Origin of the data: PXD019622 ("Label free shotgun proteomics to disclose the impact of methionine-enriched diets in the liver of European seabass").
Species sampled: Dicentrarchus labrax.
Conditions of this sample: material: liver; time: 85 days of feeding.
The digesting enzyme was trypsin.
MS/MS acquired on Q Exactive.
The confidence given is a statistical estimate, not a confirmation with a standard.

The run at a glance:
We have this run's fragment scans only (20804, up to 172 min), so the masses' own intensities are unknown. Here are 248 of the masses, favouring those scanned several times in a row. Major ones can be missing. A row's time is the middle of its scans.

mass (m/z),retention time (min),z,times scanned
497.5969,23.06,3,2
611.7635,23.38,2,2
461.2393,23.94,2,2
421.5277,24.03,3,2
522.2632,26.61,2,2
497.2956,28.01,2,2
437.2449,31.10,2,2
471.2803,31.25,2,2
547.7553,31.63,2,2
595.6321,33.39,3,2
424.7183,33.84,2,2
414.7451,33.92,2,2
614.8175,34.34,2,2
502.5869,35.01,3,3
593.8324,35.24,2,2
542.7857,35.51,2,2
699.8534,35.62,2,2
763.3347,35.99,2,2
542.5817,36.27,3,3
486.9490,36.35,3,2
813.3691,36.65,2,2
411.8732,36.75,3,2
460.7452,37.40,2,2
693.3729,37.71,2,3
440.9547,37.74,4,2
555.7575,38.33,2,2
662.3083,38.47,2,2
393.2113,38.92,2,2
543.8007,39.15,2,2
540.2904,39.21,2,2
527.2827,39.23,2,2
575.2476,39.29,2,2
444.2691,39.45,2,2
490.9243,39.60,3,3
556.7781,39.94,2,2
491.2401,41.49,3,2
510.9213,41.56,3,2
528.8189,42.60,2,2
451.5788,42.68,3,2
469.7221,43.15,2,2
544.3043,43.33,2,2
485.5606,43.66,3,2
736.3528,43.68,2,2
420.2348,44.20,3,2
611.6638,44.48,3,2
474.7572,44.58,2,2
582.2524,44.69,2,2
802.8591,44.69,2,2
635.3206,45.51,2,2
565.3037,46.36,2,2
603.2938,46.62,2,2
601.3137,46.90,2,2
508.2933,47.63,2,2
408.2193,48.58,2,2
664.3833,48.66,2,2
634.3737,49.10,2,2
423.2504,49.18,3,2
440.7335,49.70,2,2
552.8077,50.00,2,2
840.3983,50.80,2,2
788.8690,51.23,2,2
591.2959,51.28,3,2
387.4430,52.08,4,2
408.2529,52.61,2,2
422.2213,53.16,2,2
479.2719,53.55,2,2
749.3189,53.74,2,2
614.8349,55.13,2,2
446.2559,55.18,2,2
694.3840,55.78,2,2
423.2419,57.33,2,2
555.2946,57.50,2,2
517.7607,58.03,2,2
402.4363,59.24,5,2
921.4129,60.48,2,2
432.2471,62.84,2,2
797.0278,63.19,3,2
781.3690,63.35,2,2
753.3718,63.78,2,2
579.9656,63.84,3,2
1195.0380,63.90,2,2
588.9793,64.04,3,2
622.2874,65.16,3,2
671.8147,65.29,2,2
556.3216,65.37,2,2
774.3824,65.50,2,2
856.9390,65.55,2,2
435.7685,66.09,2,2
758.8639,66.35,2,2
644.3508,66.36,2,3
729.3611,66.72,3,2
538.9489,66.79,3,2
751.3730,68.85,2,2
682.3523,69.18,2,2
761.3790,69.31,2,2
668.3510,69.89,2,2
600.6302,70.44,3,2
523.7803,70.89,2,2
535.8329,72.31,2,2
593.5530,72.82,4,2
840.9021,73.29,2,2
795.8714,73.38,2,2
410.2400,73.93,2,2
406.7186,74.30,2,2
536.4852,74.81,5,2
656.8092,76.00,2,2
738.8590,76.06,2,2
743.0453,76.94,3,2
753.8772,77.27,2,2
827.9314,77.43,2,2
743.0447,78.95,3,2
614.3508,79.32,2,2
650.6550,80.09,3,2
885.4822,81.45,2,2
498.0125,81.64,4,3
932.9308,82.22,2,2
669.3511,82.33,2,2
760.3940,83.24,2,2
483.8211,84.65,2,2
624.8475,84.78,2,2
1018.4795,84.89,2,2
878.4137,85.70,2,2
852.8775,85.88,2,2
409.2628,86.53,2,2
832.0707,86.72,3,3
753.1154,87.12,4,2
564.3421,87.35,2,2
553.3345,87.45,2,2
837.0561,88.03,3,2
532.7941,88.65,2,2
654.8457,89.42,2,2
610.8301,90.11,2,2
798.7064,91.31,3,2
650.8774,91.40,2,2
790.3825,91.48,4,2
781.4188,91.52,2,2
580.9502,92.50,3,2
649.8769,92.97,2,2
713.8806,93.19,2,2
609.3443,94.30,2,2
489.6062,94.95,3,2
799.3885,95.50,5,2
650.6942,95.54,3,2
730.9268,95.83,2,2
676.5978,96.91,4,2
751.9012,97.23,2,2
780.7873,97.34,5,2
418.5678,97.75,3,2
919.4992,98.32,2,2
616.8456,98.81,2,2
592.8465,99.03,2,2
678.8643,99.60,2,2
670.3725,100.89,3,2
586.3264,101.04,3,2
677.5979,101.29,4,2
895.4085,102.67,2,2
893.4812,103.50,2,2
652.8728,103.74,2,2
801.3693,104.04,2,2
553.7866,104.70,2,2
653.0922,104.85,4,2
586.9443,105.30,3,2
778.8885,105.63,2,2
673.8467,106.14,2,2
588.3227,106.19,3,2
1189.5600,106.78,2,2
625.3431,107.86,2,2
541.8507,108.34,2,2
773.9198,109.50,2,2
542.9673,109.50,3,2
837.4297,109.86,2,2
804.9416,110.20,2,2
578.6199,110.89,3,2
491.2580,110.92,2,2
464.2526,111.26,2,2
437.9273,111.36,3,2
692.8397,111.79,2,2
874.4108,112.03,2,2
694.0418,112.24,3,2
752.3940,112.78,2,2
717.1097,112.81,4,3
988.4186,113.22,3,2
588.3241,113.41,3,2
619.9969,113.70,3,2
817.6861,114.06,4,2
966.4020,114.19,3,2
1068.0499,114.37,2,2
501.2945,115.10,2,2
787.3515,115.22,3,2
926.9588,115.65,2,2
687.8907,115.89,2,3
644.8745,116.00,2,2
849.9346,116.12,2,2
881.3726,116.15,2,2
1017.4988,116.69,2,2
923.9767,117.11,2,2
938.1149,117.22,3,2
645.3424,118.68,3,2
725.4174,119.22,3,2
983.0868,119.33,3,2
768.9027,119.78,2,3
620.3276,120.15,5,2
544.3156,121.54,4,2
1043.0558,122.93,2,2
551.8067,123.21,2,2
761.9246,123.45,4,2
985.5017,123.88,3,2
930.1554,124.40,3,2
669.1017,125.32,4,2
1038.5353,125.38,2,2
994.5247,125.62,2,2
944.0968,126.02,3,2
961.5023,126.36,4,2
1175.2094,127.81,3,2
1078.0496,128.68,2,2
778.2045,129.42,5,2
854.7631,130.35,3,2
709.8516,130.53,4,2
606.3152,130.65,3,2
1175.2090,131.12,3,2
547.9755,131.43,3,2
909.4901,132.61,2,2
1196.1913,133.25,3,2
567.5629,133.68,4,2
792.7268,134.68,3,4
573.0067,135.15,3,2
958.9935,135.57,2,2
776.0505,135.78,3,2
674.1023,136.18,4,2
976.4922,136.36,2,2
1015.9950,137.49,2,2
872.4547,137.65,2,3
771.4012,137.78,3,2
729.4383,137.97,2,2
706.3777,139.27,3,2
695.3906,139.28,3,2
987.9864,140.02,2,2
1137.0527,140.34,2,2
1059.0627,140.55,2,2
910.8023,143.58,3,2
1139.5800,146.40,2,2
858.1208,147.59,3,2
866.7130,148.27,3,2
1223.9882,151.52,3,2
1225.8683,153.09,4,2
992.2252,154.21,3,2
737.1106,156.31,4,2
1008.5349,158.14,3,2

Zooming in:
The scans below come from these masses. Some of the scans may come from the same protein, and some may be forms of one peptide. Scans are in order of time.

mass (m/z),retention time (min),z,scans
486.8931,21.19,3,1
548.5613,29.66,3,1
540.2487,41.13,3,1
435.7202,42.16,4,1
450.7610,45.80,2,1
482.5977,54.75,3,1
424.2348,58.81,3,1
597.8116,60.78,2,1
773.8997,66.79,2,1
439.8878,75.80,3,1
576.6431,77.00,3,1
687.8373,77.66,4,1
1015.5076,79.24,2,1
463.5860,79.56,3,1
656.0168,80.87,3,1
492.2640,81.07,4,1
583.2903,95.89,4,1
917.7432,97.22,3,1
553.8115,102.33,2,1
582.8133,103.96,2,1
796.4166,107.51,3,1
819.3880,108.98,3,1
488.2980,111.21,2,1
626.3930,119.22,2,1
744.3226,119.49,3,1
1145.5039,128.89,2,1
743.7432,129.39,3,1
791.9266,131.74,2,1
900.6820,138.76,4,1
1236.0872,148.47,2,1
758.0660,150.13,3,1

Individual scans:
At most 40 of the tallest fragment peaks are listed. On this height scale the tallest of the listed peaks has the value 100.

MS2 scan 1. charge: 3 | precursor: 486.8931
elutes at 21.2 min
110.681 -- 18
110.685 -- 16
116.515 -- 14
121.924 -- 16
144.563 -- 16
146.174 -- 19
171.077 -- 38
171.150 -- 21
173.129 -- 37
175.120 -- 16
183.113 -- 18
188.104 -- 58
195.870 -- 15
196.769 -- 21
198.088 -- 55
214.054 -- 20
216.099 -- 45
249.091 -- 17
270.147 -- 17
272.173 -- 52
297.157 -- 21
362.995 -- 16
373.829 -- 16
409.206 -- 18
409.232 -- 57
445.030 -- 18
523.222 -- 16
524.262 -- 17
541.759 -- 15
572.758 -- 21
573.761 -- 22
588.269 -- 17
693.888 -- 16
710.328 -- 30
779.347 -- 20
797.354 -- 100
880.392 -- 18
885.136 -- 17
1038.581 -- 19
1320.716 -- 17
Proposed sequence: NTVVTM[Oxidation]SGEDHPR
ID confidence: 99%
Source protein: Low density lipoprotein receptor-related protein 1Ab (LOC127376798, A0A8C4EJQ8)
Interpreted peaks: 175.120 is y1 | 272.173 is y2 | 409.232 is y3 | 524.262 is y4 | 710.328 is y6 | 797.354 is y7 | 523.222 is y9^2 | 572.758 is y10^2 | 216.099 is b2 | 779.347 is y7-18 | 880.392 is y8-64 | 198.088 is b2-18 | 297.157 is b3-18 | 188.104 is a2 | 249.091 is TM[Oxidation] internal

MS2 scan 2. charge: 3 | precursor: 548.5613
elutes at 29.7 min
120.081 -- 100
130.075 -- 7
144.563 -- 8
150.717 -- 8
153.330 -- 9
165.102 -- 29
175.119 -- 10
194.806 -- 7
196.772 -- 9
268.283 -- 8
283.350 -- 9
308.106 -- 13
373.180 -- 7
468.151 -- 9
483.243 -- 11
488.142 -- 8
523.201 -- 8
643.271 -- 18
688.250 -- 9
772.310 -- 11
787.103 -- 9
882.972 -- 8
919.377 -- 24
Proposed sequence: FC[Carbamidomethyl]TSTQFEC[Carbamidomethyl]GNHR
ID confidence: 99%
Source protein: Low density lipoprotein receptor-related protein 1Ab (LOC127376798, A0A8C4EJQ8)
Interpreted peaks: 175.119 is y1 | 483.243 is y4 | 643.271 is y5 | 772.310 is y6 | 919.377 is y7 | 308.106 is b2 | 120.081 is imm F

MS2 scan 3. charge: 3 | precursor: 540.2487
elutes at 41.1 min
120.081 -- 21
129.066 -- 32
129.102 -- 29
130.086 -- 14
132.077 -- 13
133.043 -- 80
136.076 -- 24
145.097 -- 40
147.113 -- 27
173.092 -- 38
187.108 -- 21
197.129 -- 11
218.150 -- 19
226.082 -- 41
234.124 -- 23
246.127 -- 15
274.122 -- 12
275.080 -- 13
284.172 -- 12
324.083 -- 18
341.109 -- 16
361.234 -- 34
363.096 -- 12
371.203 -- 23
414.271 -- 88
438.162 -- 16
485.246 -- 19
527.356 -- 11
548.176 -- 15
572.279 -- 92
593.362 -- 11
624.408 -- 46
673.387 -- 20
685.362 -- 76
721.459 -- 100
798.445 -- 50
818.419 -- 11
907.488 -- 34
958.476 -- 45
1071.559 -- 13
Proposed sequence: AGGC[Carbamidomethyl]SDIC[Carbamidomethyl]LLSNSHK
ID confidence: 99%
Source protein: Low density lipoprotein receptor-related protein 1Ab (LOC127376798, A0A8C4EJQ8)
Interpreted peaks: 147.113 is y1 | 284.172 is y2 | 371.203 is y3 | 485.246 is y4 | 572.279 is y5 | 685.362 is y6 | 798.445 is y7 | 958.476 is y8 | 1071.559 is y9 | 129.066 is b2 | 548.176 is b6 | 129.102 is y1-18 | 130.086 is y1-17 | 234.124 is y4-18^2 | 275.080 is GGC[Carbamidomethyl] internal | 363.096 is C[Carbamidomethyl]SD internal | 133.043 is imm C(cam)

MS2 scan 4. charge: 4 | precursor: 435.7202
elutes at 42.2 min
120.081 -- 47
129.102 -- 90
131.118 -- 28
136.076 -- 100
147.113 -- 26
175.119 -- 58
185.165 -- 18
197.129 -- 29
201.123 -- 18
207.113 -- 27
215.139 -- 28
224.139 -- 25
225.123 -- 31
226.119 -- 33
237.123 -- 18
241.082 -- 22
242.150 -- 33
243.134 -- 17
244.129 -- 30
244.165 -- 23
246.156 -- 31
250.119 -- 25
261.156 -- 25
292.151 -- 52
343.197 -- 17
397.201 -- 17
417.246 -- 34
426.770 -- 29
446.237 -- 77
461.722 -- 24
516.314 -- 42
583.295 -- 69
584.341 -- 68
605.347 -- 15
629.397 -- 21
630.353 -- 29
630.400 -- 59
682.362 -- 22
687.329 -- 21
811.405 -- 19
Proposed sequence: KDVSQELEEVHAEAR
ID confidence: 99%
Source protein: Major facilitator superfamily (MFS) profile domain-containing protein (slc2a9l2, A0A8C4NXV5)
Interpreted peaks: 175.119 is y1 | 246.156 is y2 | 446.237 is y4 | 583.295 is y5 | 292.151 is y5^2 | 682.362 is y6 | 811.405 is y7 | 244.129 is b2 | 343.197 is b3 | 687.329 is b6 | 397.201 is y7-18^2 | 461.722 is y8-18^2 | 226.119 is b2-18

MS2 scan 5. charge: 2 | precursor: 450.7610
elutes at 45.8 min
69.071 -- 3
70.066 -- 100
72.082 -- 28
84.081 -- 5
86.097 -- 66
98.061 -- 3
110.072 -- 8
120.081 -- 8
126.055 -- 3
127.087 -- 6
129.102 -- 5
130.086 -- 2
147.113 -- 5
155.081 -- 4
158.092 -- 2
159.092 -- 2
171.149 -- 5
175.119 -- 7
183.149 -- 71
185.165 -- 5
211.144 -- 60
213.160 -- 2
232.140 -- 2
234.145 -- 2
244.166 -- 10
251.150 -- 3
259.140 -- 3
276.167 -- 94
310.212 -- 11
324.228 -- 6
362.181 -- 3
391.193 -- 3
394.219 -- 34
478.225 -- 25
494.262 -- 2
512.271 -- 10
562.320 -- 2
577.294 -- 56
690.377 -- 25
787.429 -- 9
Proposed sequence: IPLVSDTR
ID confidence: 99%
Source protein: thioredoxin-dependent peroxiredoxin (A0A8J9S2M9)
Interpreted peaks: 175.119 is y1 | 276.167 is y2 | 391.193 is y3 | 478.225 is y4 | 577.294 is y5 | 690.377 is y6 | 787.429 is y7 | 394.219 is y7^2 | 211.144 is b2 | 324.228 is b3 | 158.092 is y1-17 | 259.140 is y2-17 | 183.149 is a2 | 185.165 is LV-28 internal | 213.160 is LV internal | 310.212 is PLV internal | 512.271 is PLVSD internal | 70.066 is imm P | 72.082 is imm V | 86.097 is imm L/I

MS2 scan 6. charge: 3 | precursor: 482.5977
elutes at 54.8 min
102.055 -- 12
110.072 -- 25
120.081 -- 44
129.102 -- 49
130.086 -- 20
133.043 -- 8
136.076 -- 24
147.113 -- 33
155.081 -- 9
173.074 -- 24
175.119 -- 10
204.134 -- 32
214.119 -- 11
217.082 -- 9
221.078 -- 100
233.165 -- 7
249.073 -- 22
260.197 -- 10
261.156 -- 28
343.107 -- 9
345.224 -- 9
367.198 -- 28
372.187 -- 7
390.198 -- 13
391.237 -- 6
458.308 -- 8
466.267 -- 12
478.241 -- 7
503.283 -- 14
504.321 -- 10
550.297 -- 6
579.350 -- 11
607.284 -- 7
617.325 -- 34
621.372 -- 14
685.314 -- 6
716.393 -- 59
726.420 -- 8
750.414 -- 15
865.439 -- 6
Proposed sequence: KPDHELFLVYGK
ID confidence: 99%
Source protein: Low density lipoprotein receptor-related protein 1Ab (LOC127376798, A0A8C4EJQ8)
Interpreted peaks: 147.113 is y1 | 204.134 is y2 | 367.198 is y3 | 466.267 is y4 | 579.350 is y5 | 726.420 is y6 | 478.241 is b4 | 607.284 is b5 | 129.102 is y1-18 | 130.086 is y1-17 | 503.283 is ELFL internal | 102.055 is imm E | 110.072 is imm H | 120.081 is imm F | 136.076 is imm Y

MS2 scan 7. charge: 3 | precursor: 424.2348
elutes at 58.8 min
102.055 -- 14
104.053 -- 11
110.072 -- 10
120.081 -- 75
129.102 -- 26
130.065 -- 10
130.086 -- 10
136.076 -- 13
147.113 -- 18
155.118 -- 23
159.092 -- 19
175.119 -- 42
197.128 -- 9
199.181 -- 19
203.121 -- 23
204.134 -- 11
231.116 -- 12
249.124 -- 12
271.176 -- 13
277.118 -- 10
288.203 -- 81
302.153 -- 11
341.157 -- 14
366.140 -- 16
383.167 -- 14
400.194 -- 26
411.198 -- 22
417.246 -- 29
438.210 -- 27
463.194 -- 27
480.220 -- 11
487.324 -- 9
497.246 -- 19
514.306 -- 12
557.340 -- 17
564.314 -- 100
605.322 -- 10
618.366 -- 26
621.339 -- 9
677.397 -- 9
Proposed sequence: NERPPIFEIR
ID confidence: 99%
Source protein: Low density lipoprotein receptor-related protein 1Ab (LOC127376798, A0A8C4EJQ8)
Interpreted peaks: 175.119 is y1 | 288.203 is y2 | 417.246 is y3 | 564.314 is y4 | 677.397 is y5 | 514.306 is y8^2 | 400.194 is b3 | 497.246 is b4 | 249.124 is b4^2 | 271.176 is y2-17 | 383.167 is b3-17 | 480.220 is b4-17 | 277.118 is FE internal | 102.055 is imm E | 120.081 is imm F

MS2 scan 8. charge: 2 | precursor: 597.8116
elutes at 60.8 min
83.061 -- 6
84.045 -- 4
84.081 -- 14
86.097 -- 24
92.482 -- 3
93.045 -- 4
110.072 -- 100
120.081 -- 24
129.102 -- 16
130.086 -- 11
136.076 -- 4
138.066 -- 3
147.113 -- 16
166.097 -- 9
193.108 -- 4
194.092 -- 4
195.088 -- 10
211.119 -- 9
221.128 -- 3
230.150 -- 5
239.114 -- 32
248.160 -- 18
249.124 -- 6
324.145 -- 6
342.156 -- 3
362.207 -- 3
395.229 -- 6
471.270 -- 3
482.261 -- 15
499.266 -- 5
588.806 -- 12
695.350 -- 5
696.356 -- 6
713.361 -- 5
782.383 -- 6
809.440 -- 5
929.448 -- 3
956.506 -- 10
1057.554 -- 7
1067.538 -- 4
Proposed sequence: HTFIVDSFTK
ID confidence: 99%
Source protein: Collagen type VI alpha 6 chain (LOC127362922, A0A8P4GET1)
Interpreted peaks: 147.113 is y1 | 248.160 is y2 | 395.229 is y3 | 482.261 is y4 | 696.356 is y6 | 809.440 is y7 | 956.506 is y8 | 1057.554 is y9 | 239.114 is b2 | 499.266 is b4 | 713.361 is b6 | 129.102 is y1-18 | 130.086 is y1-17 | 230.150 is y2-18 | 695.350 is b6-18 | 782.383 is b7-18 | 929.448 is b8-18 | 211.119 is a2 | 471.270 is a4 | 588.806 is p-18^2 | 221.128 is TF-28 internal | 249.124 is TF internal | 362.207 is TFI internal | 84.081 is imm K-17 | 86.097 is imm L/I | 110.072 is imm H | 120.081 is imm F

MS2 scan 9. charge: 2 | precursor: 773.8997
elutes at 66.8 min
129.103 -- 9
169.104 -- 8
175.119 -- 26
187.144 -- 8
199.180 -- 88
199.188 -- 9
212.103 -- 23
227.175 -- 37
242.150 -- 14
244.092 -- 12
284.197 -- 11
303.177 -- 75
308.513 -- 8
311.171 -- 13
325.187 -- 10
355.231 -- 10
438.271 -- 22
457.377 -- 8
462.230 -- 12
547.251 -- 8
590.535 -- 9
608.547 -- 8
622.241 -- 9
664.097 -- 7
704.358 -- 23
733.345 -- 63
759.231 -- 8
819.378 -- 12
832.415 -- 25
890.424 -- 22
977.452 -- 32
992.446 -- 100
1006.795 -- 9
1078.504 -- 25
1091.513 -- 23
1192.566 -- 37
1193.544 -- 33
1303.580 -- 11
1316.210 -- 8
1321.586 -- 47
Proposed sequence: LLQTVC[Carbamidomethyl]VSVEDQR
ID confidence: 99%
Source protein: Collagen type VI alpha 6 chain (LOC127362922, A0A8P4GET1)
Interpreted peaks: 175.119 is y1 | 303.177 is y2 | 547.251 is y4 | 733.345 is y6 | 832.415 is y7 | 992.446 is y8 | 1091.513 is y9 | 1192.566 is y10 | 227.175 is b2 | 355.231 is b3 | 438.271 is b4-18 | 199.180 is a2 | 242.150 is LQ internal | 244.092 is DQ internal

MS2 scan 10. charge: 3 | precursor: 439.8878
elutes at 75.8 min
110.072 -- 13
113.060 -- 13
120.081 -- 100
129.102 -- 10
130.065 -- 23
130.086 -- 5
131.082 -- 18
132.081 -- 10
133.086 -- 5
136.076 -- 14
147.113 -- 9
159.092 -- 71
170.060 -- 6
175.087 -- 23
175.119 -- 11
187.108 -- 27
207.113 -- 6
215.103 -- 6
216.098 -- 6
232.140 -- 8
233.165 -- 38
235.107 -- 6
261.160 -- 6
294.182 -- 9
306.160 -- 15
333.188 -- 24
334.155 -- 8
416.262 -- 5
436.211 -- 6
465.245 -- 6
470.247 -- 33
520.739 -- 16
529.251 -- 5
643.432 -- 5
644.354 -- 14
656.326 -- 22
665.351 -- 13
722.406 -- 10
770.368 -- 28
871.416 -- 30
Proposed sequence: IFWTNWHTGR
ID confidence: 99%
Source protein: Low density lipoprotein receptor-related protein 1Ab (LOC127376798, A0A8C4EJQ8)
Interpreted peaks: 175.119 is y1 | 232.140 is y2 | 333.188 is y3 | 470.247 is y4 | 656.326 is y5 | 770.368 is y6 | 871.416 is y7 | 436.211 is y7^2 | 529.251 is y8^2 | 261.160 is b2 | 520.739 is y8-17^2 | 233.165 is a2 | 216.098 is TN internal | 306.160 is FW-28 internal | 334.155 is FW internal | 110.072 is imm H | 120.081 is imm F | 159.092 is imm W

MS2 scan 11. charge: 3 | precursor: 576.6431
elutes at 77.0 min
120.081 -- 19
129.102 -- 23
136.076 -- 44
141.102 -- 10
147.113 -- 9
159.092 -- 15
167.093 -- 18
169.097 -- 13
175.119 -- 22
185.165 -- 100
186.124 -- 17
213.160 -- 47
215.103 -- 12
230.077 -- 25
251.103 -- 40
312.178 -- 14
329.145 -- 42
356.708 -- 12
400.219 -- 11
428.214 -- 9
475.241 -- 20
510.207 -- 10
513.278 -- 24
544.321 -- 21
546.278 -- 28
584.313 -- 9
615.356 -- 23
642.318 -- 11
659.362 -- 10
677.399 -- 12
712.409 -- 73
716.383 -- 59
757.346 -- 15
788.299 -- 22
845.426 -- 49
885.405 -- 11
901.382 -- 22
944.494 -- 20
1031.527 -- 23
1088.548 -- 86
Proposed sequence: IVVDNVGSVEGLAYHR
ID confidence: 99%
Source protein: Low density lipoprotein receptor-related protein 1Ab (LOC127376798, A0A8C4EJQ8)
Interpreted peaks: 175.119 is y1 | 312.178 is y2 | 475.241 is y3 | 546.278 is y4 | 659.362 is y5 | 716.383 is y6 | 845.426 is y7 | 944.494 is y8 | 1031.527 is y9 | 1088.548 is y10 | 213.160 is b2 | 185.165 is a2 | 215.103 is VD internal | 230.077 is DN internal | 329.145 is VDN internal | 428.214 is VVDN internal | 136.076 is imm Y

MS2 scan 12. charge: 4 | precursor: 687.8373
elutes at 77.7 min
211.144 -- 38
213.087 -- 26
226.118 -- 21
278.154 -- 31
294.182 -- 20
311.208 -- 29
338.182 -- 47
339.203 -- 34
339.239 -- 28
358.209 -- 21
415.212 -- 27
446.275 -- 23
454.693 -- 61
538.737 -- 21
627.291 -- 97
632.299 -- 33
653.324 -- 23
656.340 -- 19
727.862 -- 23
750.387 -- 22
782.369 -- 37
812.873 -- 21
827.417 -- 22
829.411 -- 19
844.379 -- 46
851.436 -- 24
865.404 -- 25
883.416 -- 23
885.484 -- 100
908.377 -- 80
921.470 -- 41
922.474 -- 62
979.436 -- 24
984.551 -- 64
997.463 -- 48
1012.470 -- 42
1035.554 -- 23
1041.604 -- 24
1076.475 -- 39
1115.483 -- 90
Proposed sequence: SIHLSDETNLNAPIKPFEDPDHMK
ID confidence: 90%
Source protein: Low density lipoprotein receptor-related protein 1Ab (LOC127376798, A0A8C4EJQ8)
Interpreted peaks: 278.154 is y2 | 415.212 is y3 | 627.291 is y5 | 1115.483 is y9 | 338.182 is b3 | 653.324 is b6 | 782.369 is b7 | 883.416 is b8 | 997.463 is b9 | 865.404 is b8-18 | 339.239 is PIK internal
Apparently also in the isolation window: KGFIGPGIDVPAPDM[Oxidation]STGER, 3+, precursor 687.34. Ions: 446.275 is b4 | 885.484 is b9 | 908.377 is y8 | 984.551 is b10 | 1076.475 is y10

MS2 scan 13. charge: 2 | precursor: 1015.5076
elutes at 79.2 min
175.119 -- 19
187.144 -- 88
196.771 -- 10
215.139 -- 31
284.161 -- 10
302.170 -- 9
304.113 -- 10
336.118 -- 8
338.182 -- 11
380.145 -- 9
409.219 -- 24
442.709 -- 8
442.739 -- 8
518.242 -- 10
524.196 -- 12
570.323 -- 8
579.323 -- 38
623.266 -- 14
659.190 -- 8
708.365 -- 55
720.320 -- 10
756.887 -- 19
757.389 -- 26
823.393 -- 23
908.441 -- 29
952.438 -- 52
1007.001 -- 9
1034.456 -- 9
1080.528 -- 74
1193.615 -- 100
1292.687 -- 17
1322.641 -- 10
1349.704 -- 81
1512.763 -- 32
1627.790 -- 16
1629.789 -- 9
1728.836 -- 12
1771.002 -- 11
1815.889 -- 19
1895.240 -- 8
Proposed sequence: TISTDYGVLKEDEGIAYR
ID confidence: 99%
Source protein: thioredoxin-dependent peroxiredoxin (A0A8J9S2M9)
Interpreted peaks: 175.119 is y1 | 338.182 is y2 | 409.219 is y3 | 579.323 is y5 | 708.365 is y6 | 823.393 is y7 | 952.438 is y8 | 1080.528 is y9 | 1193.615 is y10 | 1292.687 is y11 | 1349.704 is y12 | 1512.763 is y13 | 756.887 is y13^2 | 1627.790 is y14 | 1728.836 is y15 | 1815.889 is y16 | 908.441 is y16^2 | 215.139 is b2 | 302.170 is b3 | 518.242 is b5 | 1322.641 is b12 | 284.161 is b3-18 | 720.320 is b7-18 | 187.144 is a2 | 1007.001 is p-17^2 | 304.113 is STD internal | 336.118 is DYG internal | 380.145 is TDY internal | 757.389 is y13^2 isotope

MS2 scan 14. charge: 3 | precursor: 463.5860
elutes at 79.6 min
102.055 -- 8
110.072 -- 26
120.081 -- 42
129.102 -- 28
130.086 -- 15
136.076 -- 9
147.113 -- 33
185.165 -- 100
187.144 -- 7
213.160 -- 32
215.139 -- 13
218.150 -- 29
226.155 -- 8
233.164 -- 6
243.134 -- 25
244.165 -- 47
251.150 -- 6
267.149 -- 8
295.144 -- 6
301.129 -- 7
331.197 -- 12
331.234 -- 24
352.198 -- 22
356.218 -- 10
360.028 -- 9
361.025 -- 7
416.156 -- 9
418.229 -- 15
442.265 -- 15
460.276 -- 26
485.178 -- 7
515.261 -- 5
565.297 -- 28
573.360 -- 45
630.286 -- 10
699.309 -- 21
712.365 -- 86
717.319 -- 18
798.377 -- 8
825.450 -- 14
Proposed sequence: TLHYDSVLELAK
ID confidence: 99%
Source protein: Crystallin J1C (A0A8C4I4B9)
Interpreted peaks: 147.113 is y1 | 218.150 is y2 | 331.234 is y3 | 460.276 is y4 | 573.360 is y5 | 215.139 is b2 | 352.198 is b3 | 515.261 is b4 | 630.286 is b5 | 717.319 is b6 | 129.102 is y1-18 | 130.086 is y1-17 | 442.265 is y4-18 | 699.309 is b6-18 | 798.377 is b7-18 | 187.144 is a2 | 356.218 is LEL internal | 416.156 is HYD internal | 102.055 is imm E | 110.072 is imm H | 136.076 is imm Y
Apparently also in the isolation window: VLFFSSPK, 2+, precursor 462.76. Ions: 213.160 is b2 | 244.165 is y2 | 331.197 is y3 | 418.229 is y4 | 565.297 is y5 | 712.365 is y6 | 825.450 is y7

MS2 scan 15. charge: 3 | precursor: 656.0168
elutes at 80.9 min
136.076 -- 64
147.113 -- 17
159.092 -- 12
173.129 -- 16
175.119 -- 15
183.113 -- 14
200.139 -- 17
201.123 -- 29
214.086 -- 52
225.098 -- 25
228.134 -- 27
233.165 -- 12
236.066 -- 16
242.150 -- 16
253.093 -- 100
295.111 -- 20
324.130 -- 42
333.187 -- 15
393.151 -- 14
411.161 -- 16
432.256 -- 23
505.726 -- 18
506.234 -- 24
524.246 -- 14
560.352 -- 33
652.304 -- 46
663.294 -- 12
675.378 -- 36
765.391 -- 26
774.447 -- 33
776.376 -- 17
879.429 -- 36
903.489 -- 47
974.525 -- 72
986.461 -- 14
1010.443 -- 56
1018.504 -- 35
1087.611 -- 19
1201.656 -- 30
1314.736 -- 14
Proposed sequence: DHASIQINIAEVDKVTGR
ID confidence: 99%
Source protein: Small ribosomal subunit protein eS21 (A0A8C4DJ61)
Interpreted peaks: 175.119 is y1 | 333.187 is y3 | 432.256 is y4 | 560.352 is y5 | 675.378 is y6 | 774.447 is y7 | 903.489 is y8 | 974.525 is y9 | 1087.611 is y10 | 1201.656 is y11 | 1314.736 is y12 | 253.093 is b2 | 324.130 is b3 | 411.161 is b4 | 524.246 is b5 | 652.304 is b6 | 765.391 is b7 | 879.429 is b8 | 393.151 is b4-18 | 506.234 is b5-18 | 225.098 is a2 | 173.129 is SI-28 internal | 183.113 is SI-18 internal | 200.139 is IN-28 internal | 201.123 is SI internal | 228.134 is IN internal | 242.150 is IQ internal

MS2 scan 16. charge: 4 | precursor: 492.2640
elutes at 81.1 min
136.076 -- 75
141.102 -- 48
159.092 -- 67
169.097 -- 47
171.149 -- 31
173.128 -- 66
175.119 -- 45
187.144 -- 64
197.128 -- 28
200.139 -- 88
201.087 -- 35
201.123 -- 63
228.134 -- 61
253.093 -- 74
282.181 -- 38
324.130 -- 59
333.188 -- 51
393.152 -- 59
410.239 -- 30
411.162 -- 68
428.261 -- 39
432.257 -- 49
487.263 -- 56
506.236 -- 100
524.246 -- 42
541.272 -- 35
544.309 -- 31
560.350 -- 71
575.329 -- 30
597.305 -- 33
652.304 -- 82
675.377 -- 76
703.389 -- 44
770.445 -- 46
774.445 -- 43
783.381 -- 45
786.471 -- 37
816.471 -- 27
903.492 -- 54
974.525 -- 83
The same neutral mass as scan 15, at another charge and at about the same time. The peaks in common include that scan's y1, y3, y4, y5, y6, y7, y8 and y9.
Proposed sequence: DHASIQINIAEVDKVTGR
ID confidence: 99%
Source protein: Small ribosomal subunit protein eS21 (A0A8C4DJ61)
Interpreted peaks: 175.119 is y1 | 333.188 is y3 | 432.257 is y4 | 560.350 is y5 | 675.377 is y6 | 774.445 is y7 | 903.492 is y8 | 974.525 is y9 | 544.309 is y10^2 | 253.093 is b2 | 324.130 is b3 | 411.162 is b4 | 524.246 is b5 | 652.304 is b6 | 393.152 is b4-18 | 506.236 is b5-18 | 173.128 is SI-28 internal | 200.139 is IN-28 internal | 201.087 is AE internal | 201.123 is SI internal | 228.134 is IN internal

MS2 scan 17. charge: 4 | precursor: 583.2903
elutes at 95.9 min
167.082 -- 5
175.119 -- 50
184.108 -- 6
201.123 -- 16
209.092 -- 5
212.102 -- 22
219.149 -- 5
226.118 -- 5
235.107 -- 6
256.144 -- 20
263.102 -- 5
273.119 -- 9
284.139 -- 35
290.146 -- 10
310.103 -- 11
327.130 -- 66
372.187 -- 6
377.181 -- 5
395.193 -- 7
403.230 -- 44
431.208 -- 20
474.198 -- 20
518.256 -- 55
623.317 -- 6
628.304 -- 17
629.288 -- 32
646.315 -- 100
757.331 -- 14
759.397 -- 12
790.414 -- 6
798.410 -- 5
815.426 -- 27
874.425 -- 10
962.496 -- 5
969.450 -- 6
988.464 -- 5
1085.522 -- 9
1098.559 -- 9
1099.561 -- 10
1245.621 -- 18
Proposed sequence: NKEKDTVPWFPNDIQDLDR
ID confidence: 99%
Source protein: Phenylalanine-4-hydroxylase (pah, A0A8C4NXA4)
Interpreted peaks: 175.119 is y1 | 290.146 is y2 | 403.230 is y3 | 518.256 is y4 | 646.315 is y5 | 759.397 is y6 | 874.425 is y7 | 988.464 is y8 | 1085.522 is y9 | 372.187 is b3 | 815.426 is b7 | 1098.559 is b9 | 1245.621 is b10 | 623.317 is b10^2 | 273.119 is y2-17 | 628.304 is y5-18 | 629.288 is y5-17 | 226.118 is b2-17 | 184.108 is PN-28 internal | 201.123 is TV internal | 212.102 is PN internal | 256.144 is PW-28 internal | 284.139 is PW internal | 327.130 is PND internal | 431.208 is PWF internal | 474.198 is FPND internal | 757.331 is PWFPND internal | 1099.561 is b9 isotope

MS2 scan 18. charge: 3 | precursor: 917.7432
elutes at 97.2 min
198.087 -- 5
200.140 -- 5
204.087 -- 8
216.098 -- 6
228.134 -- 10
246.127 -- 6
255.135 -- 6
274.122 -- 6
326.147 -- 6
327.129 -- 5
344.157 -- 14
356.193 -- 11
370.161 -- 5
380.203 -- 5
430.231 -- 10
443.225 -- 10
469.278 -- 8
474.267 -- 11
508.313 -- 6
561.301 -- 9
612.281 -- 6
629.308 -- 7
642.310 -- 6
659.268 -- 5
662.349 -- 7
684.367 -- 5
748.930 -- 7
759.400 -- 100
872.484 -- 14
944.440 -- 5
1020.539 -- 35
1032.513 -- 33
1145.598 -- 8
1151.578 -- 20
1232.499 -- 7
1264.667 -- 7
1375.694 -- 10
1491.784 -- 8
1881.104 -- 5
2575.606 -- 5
Proposed sequence: AGINLC[Carbamidomethyl]SNNN[Deamidated]GDC[Carbamidomethyl]SQLC[Carbamidomethyl]LPTSPTTR
ID confidence: 75%
Competing matches: AGINLC[Carbamidomethyl]SNN[Deamidated]NGDC[Carbamidomethyl]SQLC[Carbamidomethyl]LPTSPTTR - 5%; AGINLC[Carbamidomethyl]SN[Deamidated]NNGDC[Carbamidomethyl]SQLC[Carbamidomethyl]LPTSPTTR - 5%
Source protein: Low density lipoprotein receptor-related protein 1Ab (LOC127376798, A0A8C4EJQ8)
Interpreted peaks under the best match: 474.267 is y4 | 561.301 is y5 | 662.349 is y6 | 759.400 is y7 | 380.203 is y7^2 | 872.484 is y8 | 1032.513 is y9 | 1145.598 is y10 | 356.193 is b4 | 469.278 is b5 | 629.308 is b6 | 612.281 is b6-17 | 198.087 is SQ-18 internal | 200.140 is IN-28 internal | 216.098 is SQ internal | 228.134 is IN internal | 246.127 is LC[Carbamidomethyl]-28 internal | 274.122 is LC[Carbamidomethyl] internal

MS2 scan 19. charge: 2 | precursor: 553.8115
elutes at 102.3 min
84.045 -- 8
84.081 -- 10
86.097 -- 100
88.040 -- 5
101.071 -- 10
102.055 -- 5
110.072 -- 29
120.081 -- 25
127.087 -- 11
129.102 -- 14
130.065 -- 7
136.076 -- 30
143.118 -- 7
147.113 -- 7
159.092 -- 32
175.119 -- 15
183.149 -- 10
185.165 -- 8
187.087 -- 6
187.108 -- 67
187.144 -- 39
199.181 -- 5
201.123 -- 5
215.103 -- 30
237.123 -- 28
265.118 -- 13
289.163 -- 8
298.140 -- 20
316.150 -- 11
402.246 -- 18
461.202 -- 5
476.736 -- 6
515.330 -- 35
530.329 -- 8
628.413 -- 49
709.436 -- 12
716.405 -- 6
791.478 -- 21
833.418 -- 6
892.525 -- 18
Proposed sequence: DVTYLILNR
ID confidence: 99%
Source protein: Complement component c3-1 (C3, F8R8R0)
Interpreted peaks: 175.119 is y1 | 289.163 is y2 | 402.246 is y3 | 515.330 is y4 | 628.413 is y5 | 791.478 is y6 | 892.525 is y7 | 215.103 is b2 | 316.150 is b3 | 298.140 is b3-18 | 461.202 is b4-18 | 88.040 is a1 | 187.108 is a2 | 201.123 is VT internal | 237.123 is TY-28 internal | 265.118 is TY internal | 86.097 is imm L/I | 136.076 is imm Y

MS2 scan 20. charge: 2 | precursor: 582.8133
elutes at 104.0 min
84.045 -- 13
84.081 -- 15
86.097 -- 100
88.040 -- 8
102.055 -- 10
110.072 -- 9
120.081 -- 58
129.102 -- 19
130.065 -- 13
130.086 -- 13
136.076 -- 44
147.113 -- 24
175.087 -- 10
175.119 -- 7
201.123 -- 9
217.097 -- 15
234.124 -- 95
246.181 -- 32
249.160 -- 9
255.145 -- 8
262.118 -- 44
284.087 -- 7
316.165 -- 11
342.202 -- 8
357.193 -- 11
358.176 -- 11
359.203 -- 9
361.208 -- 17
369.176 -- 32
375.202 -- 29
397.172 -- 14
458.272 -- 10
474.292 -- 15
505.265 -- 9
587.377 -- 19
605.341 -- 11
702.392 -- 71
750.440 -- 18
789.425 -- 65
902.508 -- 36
Proposed sequence: NFLSPFVSPR isolated at M+1
ID confidence: 99%
Source protein: Transferrin receptor protein 1 (A0A8C4GG21)
Interpreted peaks: 175.119 is y1 | 359.203 is y3 | 458.272 is y4 | 605.341 is y5 | 702.392 is y6 | 789.425 is y7 | 902.508 is y8 | 262.118 is b2 | 375.202 is b3 | 255.145 is y2-17 | 357.193 is b3-18 | 358.176 is b3-17 | 234.124 is a2 | 201.123 is LS internal | 86.097 is imm L/I | 120.081 is imm F

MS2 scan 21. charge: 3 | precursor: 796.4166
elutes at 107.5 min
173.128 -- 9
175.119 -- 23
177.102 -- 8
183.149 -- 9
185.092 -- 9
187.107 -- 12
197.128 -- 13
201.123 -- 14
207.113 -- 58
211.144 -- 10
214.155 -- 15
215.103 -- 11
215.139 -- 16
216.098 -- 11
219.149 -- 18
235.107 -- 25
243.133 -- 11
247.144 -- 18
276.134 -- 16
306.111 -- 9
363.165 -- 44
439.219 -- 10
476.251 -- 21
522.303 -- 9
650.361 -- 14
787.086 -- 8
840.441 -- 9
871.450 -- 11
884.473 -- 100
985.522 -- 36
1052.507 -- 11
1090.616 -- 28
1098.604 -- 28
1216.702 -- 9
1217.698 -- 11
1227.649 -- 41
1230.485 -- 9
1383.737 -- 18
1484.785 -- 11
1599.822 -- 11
Proposed sequence: none found

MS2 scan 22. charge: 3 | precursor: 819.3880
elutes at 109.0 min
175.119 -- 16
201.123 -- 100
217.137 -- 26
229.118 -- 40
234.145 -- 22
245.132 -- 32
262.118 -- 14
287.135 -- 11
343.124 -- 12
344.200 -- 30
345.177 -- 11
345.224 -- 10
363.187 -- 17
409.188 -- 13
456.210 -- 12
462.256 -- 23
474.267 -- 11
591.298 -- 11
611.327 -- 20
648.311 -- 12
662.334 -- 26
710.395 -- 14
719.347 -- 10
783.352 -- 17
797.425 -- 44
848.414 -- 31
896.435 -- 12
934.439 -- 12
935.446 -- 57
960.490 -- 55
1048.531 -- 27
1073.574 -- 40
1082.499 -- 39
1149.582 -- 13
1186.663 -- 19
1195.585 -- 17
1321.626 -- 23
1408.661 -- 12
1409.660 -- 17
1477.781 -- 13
Proposed sequence: TGQQSC[Carbamidomethyl]EGMGSFLLYSVHEGIR
ID confidence: 90%
Source protein: Low density lipoprotein receptor-related protein 1Ab (LOC127376798, A0A8C4EJQ8)
Interpreted peaks: 175.119 is y1 | 345.224 is y3 | 474.267 is y4 | 611.327 is y5 | 710.395 is y6 | 797.425 is y7 | 960.490 is y8 | 1073.574 is y9 | 1186.663 is y10 | 1477.781 is y13 | 287.135 is b3

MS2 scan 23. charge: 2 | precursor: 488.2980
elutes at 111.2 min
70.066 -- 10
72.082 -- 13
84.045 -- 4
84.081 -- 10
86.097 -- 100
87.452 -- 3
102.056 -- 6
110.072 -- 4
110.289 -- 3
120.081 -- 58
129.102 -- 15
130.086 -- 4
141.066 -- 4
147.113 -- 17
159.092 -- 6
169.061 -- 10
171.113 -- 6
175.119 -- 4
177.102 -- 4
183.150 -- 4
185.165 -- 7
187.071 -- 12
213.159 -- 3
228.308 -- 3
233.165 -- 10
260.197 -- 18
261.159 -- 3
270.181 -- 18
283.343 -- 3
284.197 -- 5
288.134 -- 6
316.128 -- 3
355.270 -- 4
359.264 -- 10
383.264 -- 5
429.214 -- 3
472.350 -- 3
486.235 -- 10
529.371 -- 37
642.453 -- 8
Proposed sequence: EGFIGLVLK
ID confidence: 99%
Source protein: Protein phosphatase 6 regulatory subunit 2 (ppp6r2a, A0A8P4KSE6)
Interpreted peaks: 147.113 is y1 | 260.197 is y2 | 359.264 is y3 | 472.350 is y4 | 529.371 is y5 | 642.453 is y6 | 187.071 is b2 | 129.102 is y1-18 | 130.086 is y1-17 | 169.061 is b2-18 | 316.128 is b3-18 | 429.214 is b4-18 | 486.235 is b5-18 | 102.056 is a1 | 171.113 is IG internal | 185.165 is LV-28 internal | 213.159 is LV internal | 233.165 is FI-28 internal | 261.159 is FI internal | 270.181 is GLV internal | 284.197 is IGL internal | 383.264 is IGLV internal | 72.082 is imm V | 84.045 is imm E-18 | 84.081 is imm K-17 | 86.097 is imm L/I | 120.081 is imm F

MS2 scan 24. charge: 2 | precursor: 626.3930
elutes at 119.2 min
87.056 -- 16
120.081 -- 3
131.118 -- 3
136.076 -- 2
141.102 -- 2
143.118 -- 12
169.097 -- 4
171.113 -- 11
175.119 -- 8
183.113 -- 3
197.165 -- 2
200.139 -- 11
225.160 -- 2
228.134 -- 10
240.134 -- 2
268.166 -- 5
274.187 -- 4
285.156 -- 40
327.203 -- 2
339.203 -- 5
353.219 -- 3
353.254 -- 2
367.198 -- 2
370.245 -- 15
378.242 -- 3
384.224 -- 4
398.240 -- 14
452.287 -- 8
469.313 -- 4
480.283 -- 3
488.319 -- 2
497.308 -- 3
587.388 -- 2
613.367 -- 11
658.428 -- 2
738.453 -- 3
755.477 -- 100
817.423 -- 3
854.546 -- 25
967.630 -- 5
Proposed sequence: GLNIVPAVISLR
ID confidence: 99%
Source protein: Collagen type VI alpha 6 chain (LOC127362922, A0A8P4GET1)
Interpreted peaks: 175.119 is y1 | 488.319 is y4 | 587.388 is y5 | 658.428 is y6 | 755.477 is y7 | 378.242 is y7^2 | 854.546 is y8 | 967.630 is y9 | 171.113 is b2 | 285.156 is b3 | 398.240 is b4 | 497.308 is b5 | 738.453 is y7-17 | 480.283 is b5-17 | 143.118 is a2 | 370.245 is a4 | 469.313 is a5 | 141.102 is PA-28 internal | 169.097 is PA internal | 200.139 is LN-28 internal | 228.134 is LN internal | 268.166 is VPA internal | 327.203 is NIV internal | 87.056 is imm N

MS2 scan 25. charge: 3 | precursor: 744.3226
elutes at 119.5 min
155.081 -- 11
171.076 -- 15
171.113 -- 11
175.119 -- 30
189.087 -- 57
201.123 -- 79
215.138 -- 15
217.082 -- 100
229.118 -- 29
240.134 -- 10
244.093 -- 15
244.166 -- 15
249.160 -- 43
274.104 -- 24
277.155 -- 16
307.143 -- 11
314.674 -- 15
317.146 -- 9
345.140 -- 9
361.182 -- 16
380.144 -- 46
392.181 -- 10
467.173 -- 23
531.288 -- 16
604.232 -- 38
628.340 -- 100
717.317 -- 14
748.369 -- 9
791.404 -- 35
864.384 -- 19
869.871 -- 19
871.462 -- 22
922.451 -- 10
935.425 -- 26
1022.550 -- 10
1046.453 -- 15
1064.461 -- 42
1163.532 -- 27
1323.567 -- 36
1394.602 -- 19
Proposed sequence: SEYITDGAAC[Carbamidomethyl]VEAFLHC[Carbamidomethyl]C[Carbamidomethyl]K
ID confidence: 99%
Source protein: Complement component c3-1 (C3, F8R8R0)
Interpreted peaks: 307.143 is y2 | 467.173 is y3 | 604.232 is y4 | 717.317 is y5 | 864.384 is y6 | 935.425 is y7 | 1064.461 is y8 | 1163.532 is y9 | 1323.567 is y10 | 1394.602 is y11 | 869.871 is y15^2 | 217.082 is b2 | 380.144 is b3 | 1046.453 is y8-18 | 189.087 is a2 | 215.138 is IT internal | 244.093 is DGA internal | 249.160 is YI-28 internal | 274.104 is TDG internal | 277.155 is YI internal | 345.140 is TDGA internal
Apparently also in the isolation window: DLYANNVLSGGTTMYPGIADR, 3+, precursor 743.36. Ions: 175.119 is y1 | 229.118 is b2 | 361.182 is y3 | 392.181 is b3 | 531.288 is y5 | 628.340 is y6 | 791.404 is y7

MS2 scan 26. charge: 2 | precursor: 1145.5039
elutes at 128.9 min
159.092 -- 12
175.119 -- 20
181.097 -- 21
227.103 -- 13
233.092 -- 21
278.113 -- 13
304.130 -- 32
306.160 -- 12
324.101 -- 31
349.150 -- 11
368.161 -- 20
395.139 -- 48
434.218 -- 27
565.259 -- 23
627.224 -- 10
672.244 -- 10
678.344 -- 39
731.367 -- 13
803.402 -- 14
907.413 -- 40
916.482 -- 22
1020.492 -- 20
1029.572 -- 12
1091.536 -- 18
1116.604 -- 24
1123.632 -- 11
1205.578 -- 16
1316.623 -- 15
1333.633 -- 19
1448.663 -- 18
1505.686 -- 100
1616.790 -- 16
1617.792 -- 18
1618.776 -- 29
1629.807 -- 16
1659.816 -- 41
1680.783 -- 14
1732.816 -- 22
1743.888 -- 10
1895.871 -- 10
Proposed sequence: YC[Carbamidomethyl]AYNIGDQNAINDLMQMR
ID confidence: 99%
Source protein: Signal recognition particle subunit SRP68 (srp68, A0A8C4HVI8)
Interpreted peaks: 175.119 is y1 | 306.160 is y2 | 434.218 is y3 | 565.259 is y4 | 678.344 is y5 | 907.413 is y7 | 1020.492 is y8 | 1091.536 is y9 | 1205.578 is y10 | 1333.633 is y11 | 1448.663 is y12 | 1505.686 is y13 | 1618.776 is y14 | 1732.816 is y15 | 1895.871 is y16 | 324.101 is b2 | 395.139 is b3 | 672.244 is b5 | 278.113 is YN internal | 349.150 is AYN internal

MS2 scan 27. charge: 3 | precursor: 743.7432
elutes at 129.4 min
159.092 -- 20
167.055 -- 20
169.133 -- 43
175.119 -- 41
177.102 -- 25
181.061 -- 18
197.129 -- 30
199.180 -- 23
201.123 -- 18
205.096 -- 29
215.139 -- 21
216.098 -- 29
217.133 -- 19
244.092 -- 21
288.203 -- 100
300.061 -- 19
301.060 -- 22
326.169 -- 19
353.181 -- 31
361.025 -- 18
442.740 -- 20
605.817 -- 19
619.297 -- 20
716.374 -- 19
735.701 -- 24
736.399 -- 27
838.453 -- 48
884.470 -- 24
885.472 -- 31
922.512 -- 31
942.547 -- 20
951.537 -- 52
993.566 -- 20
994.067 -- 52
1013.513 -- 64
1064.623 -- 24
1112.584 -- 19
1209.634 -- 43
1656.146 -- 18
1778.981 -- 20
Proposed sequence: NEPVDRLPMLLIANLHDIR
ID confidence: 90%
Source protein: Low density lipoprotein receptor-related protein 1Ab (LOC127376798, A0A8C4EJQ8)
Interpreted peaks: 175.119 is y1 | 288.203 is y2 | 838.453 is y7 | 951.537 is y8 | 1064.623 is y9 | 993.566 is y17^2 | 244.092 is b2 | 216.098 is a2 | 326.169 is EPV internal

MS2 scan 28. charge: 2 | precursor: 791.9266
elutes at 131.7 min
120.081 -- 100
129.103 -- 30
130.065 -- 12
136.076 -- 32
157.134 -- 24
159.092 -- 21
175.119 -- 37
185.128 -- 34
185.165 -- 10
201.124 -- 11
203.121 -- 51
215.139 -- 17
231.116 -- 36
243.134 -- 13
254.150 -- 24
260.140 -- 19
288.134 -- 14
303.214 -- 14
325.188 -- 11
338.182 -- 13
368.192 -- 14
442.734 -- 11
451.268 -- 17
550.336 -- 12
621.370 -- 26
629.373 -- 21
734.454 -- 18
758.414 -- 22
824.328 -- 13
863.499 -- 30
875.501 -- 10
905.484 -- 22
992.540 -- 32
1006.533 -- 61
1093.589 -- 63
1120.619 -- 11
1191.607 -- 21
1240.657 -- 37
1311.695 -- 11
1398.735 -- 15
Proposed sequence: LASAFTEELAVLYR
ID confidence: 99%
Source protein: Signal recognition particle subunit SRP68 (srp68, A0A8C4HVI8)
Interpreted peaks: 175.119 is y1 | 338.182 is y2 | 451.268 is y3 | 550.336 is y4 | 621.370 is y5 | 734.454 is y6 | 863.499 is y7 | 992.540 is y8 | 1093.589 is y9 | 1240.657 is y10 | 1311.695 is y11 | 1398.735 is y12 | 185.128 is b2 | 254.150 is b3-18 | 325.188 is b4-18 | 157.134 is a2 | 215.139 is EL-28 internal | 243.134 is EL internal | 120.081 is imm F | 136.076 is imm Y

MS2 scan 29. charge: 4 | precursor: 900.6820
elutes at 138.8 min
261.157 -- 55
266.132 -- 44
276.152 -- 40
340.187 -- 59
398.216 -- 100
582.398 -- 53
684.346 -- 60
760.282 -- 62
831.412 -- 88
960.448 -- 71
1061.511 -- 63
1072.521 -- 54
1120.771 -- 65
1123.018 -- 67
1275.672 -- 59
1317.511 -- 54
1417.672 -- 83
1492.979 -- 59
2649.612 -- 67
Proposed sequence: TGEDEELKGLLGLPEEETELENLTEFNTAHNK
ID confidence: 90%
Source protein: Nuclear inhibitor of protein phosphatase 1 (A0A8P4K7V9)
Interpreted peaks: 261.157 is y2 | 398.216 is y3 | 684.346 is y6 | 831.412 is y7 | 960.448 is y8 | 1061.511 is y9 | 1417.672 is y12 | 1123.018 is y19^2 | 1072.521 is b10 | 340.187 is LPE internal

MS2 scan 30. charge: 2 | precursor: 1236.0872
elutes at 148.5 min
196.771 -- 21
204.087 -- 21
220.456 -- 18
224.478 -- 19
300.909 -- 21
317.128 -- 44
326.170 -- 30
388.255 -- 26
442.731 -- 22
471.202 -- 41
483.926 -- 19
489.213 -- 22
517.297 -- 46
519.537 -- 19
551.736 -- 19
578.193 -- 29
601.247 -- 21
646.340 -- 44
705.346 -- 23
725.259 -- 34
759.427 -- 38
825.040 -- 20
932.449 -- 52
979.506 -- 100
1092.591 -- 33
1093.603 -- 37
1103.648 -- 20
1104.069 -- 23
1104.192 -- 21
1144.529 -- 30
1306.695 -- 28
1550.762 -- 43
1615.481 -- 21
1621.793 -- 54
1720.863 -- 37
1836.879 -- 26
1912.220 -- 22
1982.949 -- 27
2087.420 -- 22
Proposed sequence: MGQTAFDVADEDVLGYLEELQK
ID confidence: 99%
Source protein: Protein phosphatase 1 regulatory subunit (ppp1r12a, A0A8P4G118)
Interpreted peaks: 388.255 is y3 | 517.297 is y4 | 646.340 is y5 | 759.427 is y6 | 979.506 is y8 | 1092.591 is y9 | 1306.695 is y11 | 1550.762 is y13 | 1621.793 is y14 | 1720.863 is y15 | 1982.949 is y17 | 317.128 is b3 | 489.213 is b5 | 471.202 is b5-18 | 1093.603 is y9 isotope

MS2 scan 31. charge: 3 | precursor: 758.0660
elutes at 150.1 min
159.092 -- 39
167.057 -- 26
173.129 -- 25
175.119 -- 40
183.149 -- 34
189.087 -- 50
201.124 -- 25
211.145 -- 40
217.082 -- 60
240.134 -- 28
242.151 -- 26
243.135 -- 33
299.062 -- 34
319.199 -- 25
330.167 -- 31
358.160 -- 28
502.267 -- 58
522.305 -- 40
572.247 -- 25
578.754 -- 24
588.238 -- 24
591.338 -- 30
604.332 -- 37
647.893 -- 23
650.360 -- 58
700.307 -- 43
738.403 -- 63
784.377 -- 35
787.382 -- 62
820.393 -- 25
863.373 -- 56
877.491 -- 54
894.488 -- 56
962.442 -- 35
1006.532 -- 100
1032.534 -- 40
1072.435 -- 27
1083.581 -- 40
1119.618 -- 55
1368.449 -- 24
Proposed sequence: SELEDPLLQQIENIQSFLR
ID confidence: 99%
Source protein: Rabenosyn, RAB effector (LOC127376886, A0A8C4EU42)
Interpreted peaks: 175.119 is y1 | 522.305 is y4 | 650.360 is y5 | 877.491 is y7 | 1006.532 is y8 | 1119.618 is y9 | 217.082 is b2 | 330.167 is b3 | 784.377 is b7 | 189.087 is a2 | 358.160 is LED internal

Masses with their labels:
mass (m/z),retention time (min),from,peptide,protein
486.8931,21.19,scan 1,NTVVTM[Oxidation]SGEDHPR,Low density lipoprotein receptor-related protein 1Ab (A0A8C4EJQ8)
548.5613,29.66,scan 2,FC[Carbamidomethyl]TSTQFEC[Carbamidomethyl]GNHR,Low density lipoprotein receptor-related protein 1Ab (A0A8C4EJQ8)
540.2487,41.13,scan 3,AGGC[Carbamidomethyl]SDIC[Carbamidomethyl]LLSNSHK,Low density lipoprotein receptor-related protein 1Ab (A0A8C4EJQ8)
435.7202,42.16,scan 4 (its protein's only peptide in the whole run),KDVSQELEEVHAEAR,slc2a9l2 (rests on one peptide)
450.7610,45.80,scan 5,IPLVSDTR,thioredoxin-dependent peroxiredoxin (A0A8J9S2M9)
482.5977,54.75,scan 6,KPDHELFLVYGK,Low density lipoprotein receptor-related protein 1Ab (A0A8C4EJQ8)
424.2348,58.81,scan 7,NERPPIFEIR,Low density lipoprotein receptor-related protein 1Ab (A0A8C4EJQ8)
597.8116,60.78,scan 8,HTFIVDSFTK,Collagen type VI alpha 6 chain (A0A8P4GET1)
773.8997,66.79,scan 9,LLQTVC[Carbamidomethyl]VSVEDQR,Collagen type VI alpha 6 chain (A0A8P4GET1)
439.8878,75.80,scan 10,IFWTNWHTGR,Low density lipoprotein receptor-related protein 1Ab (A0A8C4EJQ8)
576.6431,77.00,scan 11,IVVDNVGSVEGLAYHR,Low density lipoprotein receptor-related protein 1Ab (A0A8C4EJQ8)
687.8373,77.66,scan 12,SIHLSDETNLNAPIKPFEDPDHMK,Low density lipoprotein receptor-related protein 1Ab (A0A8C4EJQ8)
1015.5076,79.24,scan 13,TISTDYGVLKEDEGIAYR,thioredoxin-dependent peroxiredoxin (A0A8J9S2M9)
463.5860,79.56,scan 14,TLHYDSVLELAK,Crystallin J1C (A0A8C4I4B9)
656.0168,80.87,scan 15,DHASIQINIAEVDKVTGR,Small ribosomal subunit protein eS21 (A0A8C4DJ61)
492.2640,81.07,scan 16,DHASIQINIAEVDKVTGR,Small ribosomal subunit protein eS21 (A0A8C4DJ61)
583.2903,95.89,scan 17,NKEKDTVPWFPNDIQDLDR,pah
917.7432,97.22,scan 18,AGINLC[Carbamidomethyl]SNNN[Deamidated]GDC[Carbamidomethyl]SQLC[Carbamidomethyl]LPTSPTTR (uncertain),Low density lipoprotein receptor-related protein 1Ab (A0A8C4EJQ8)
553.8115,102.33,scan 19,DVTYLILNR,Complement component c3-1 (F8R8R0)
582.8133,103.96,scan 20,NFLSPFVSPR isolated at M+1,Transferrin receptor protein 1 (A0A8C4GG21)
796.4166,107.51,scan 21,unassigned,-
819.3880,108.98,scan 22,TGQQSC[Carbamidomethyl]EGMGSFLLYSVHEGIR,Low density lipoprotein receptor-related protein 1Ab (A0A8C4EJQ8)
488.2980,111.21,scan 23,EGFIGLVLK,ppp6r2a
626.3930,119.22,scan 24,GLNIVPAVISLR,Collagen type VI alpha 6 chain (A0A8P4GET1)
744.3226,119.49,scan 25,SEYITDGAAC[Carbamidomethyl]VEAFLHC[Carbamidomethyl]C[Carbamidomethyl]K,Complement component c3-1 (F8R8R0)
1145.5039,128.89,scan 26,YC[Carbamidomethyl]AYNIGDQNAINDLMQMR,srp68
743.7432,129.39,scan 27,NEPVDRLPMLLIANLHDIR,Low density lipoprotein receptor-related protein 1Ab (A0A8C4EJQ8)
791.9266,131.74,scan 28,LASAFTEELAVLYR,srp68
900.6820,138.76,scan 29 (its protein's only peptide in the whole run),TGEDEELKGLLGLPEEETELENLTEFNTAHNK,Nuclear inhibitor of protein phosphatase 1 (A0A8P4K7V9) (rests on one peptide)
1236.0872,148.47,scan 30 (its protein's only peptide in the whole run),MGQTAFDVADEDVLGYLEELQK,ppp1r12a (rests on one peptide)
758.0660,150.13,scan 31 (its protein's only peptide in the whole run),SELEDPLLQQIENIQSFLR,"Rabenosyn, RAB effector (A0A8C4EU42) (rests on one peptide)"

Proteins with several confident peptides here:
- Scans 1, 2, 3, 6, 7, 10, 11, 12, 18, 22 and 27: 11 peptides of Low density lipoprotein receptor-related protein 1Ab (LOC127376798, A0A8C4EJQ8). These scans cover residues 200-218, 493-507, 528-539, 787-796, 1844-1868, 1880-1901, 2210-2233, 2275-2290, 2321-2333, 2731-2743 and 3917-3926 of its 4566 residues.
- Scans 5 and 13: 2 peptides of thioredoxin-dependent peroxiredoxin (A0A8J9S2M9). These scans cover residues 102-109 and 111-128 of its 198 residues.
- Scans 8, 9 and 24: 3 peptides of Collagen type VI alpha 6 chain (LOC127362922, A0A8P4GET1). These scans cover residues 412-424, 781-790 and 2291-2302 of its 2779 residues.
- Scans 19 and 25: 2 peptides of Complement component c3-1 (C3, F8R8R0). These scans cover residues 485-493 and 701-719 of its 1653 residues.
- Scans 26 and 28: 2 peptides of Signal recognition particle subunit SRP68 (srp68, A0A8C4HVI8). These scans cover residues 189-202 and 214-232 of its 592 residues.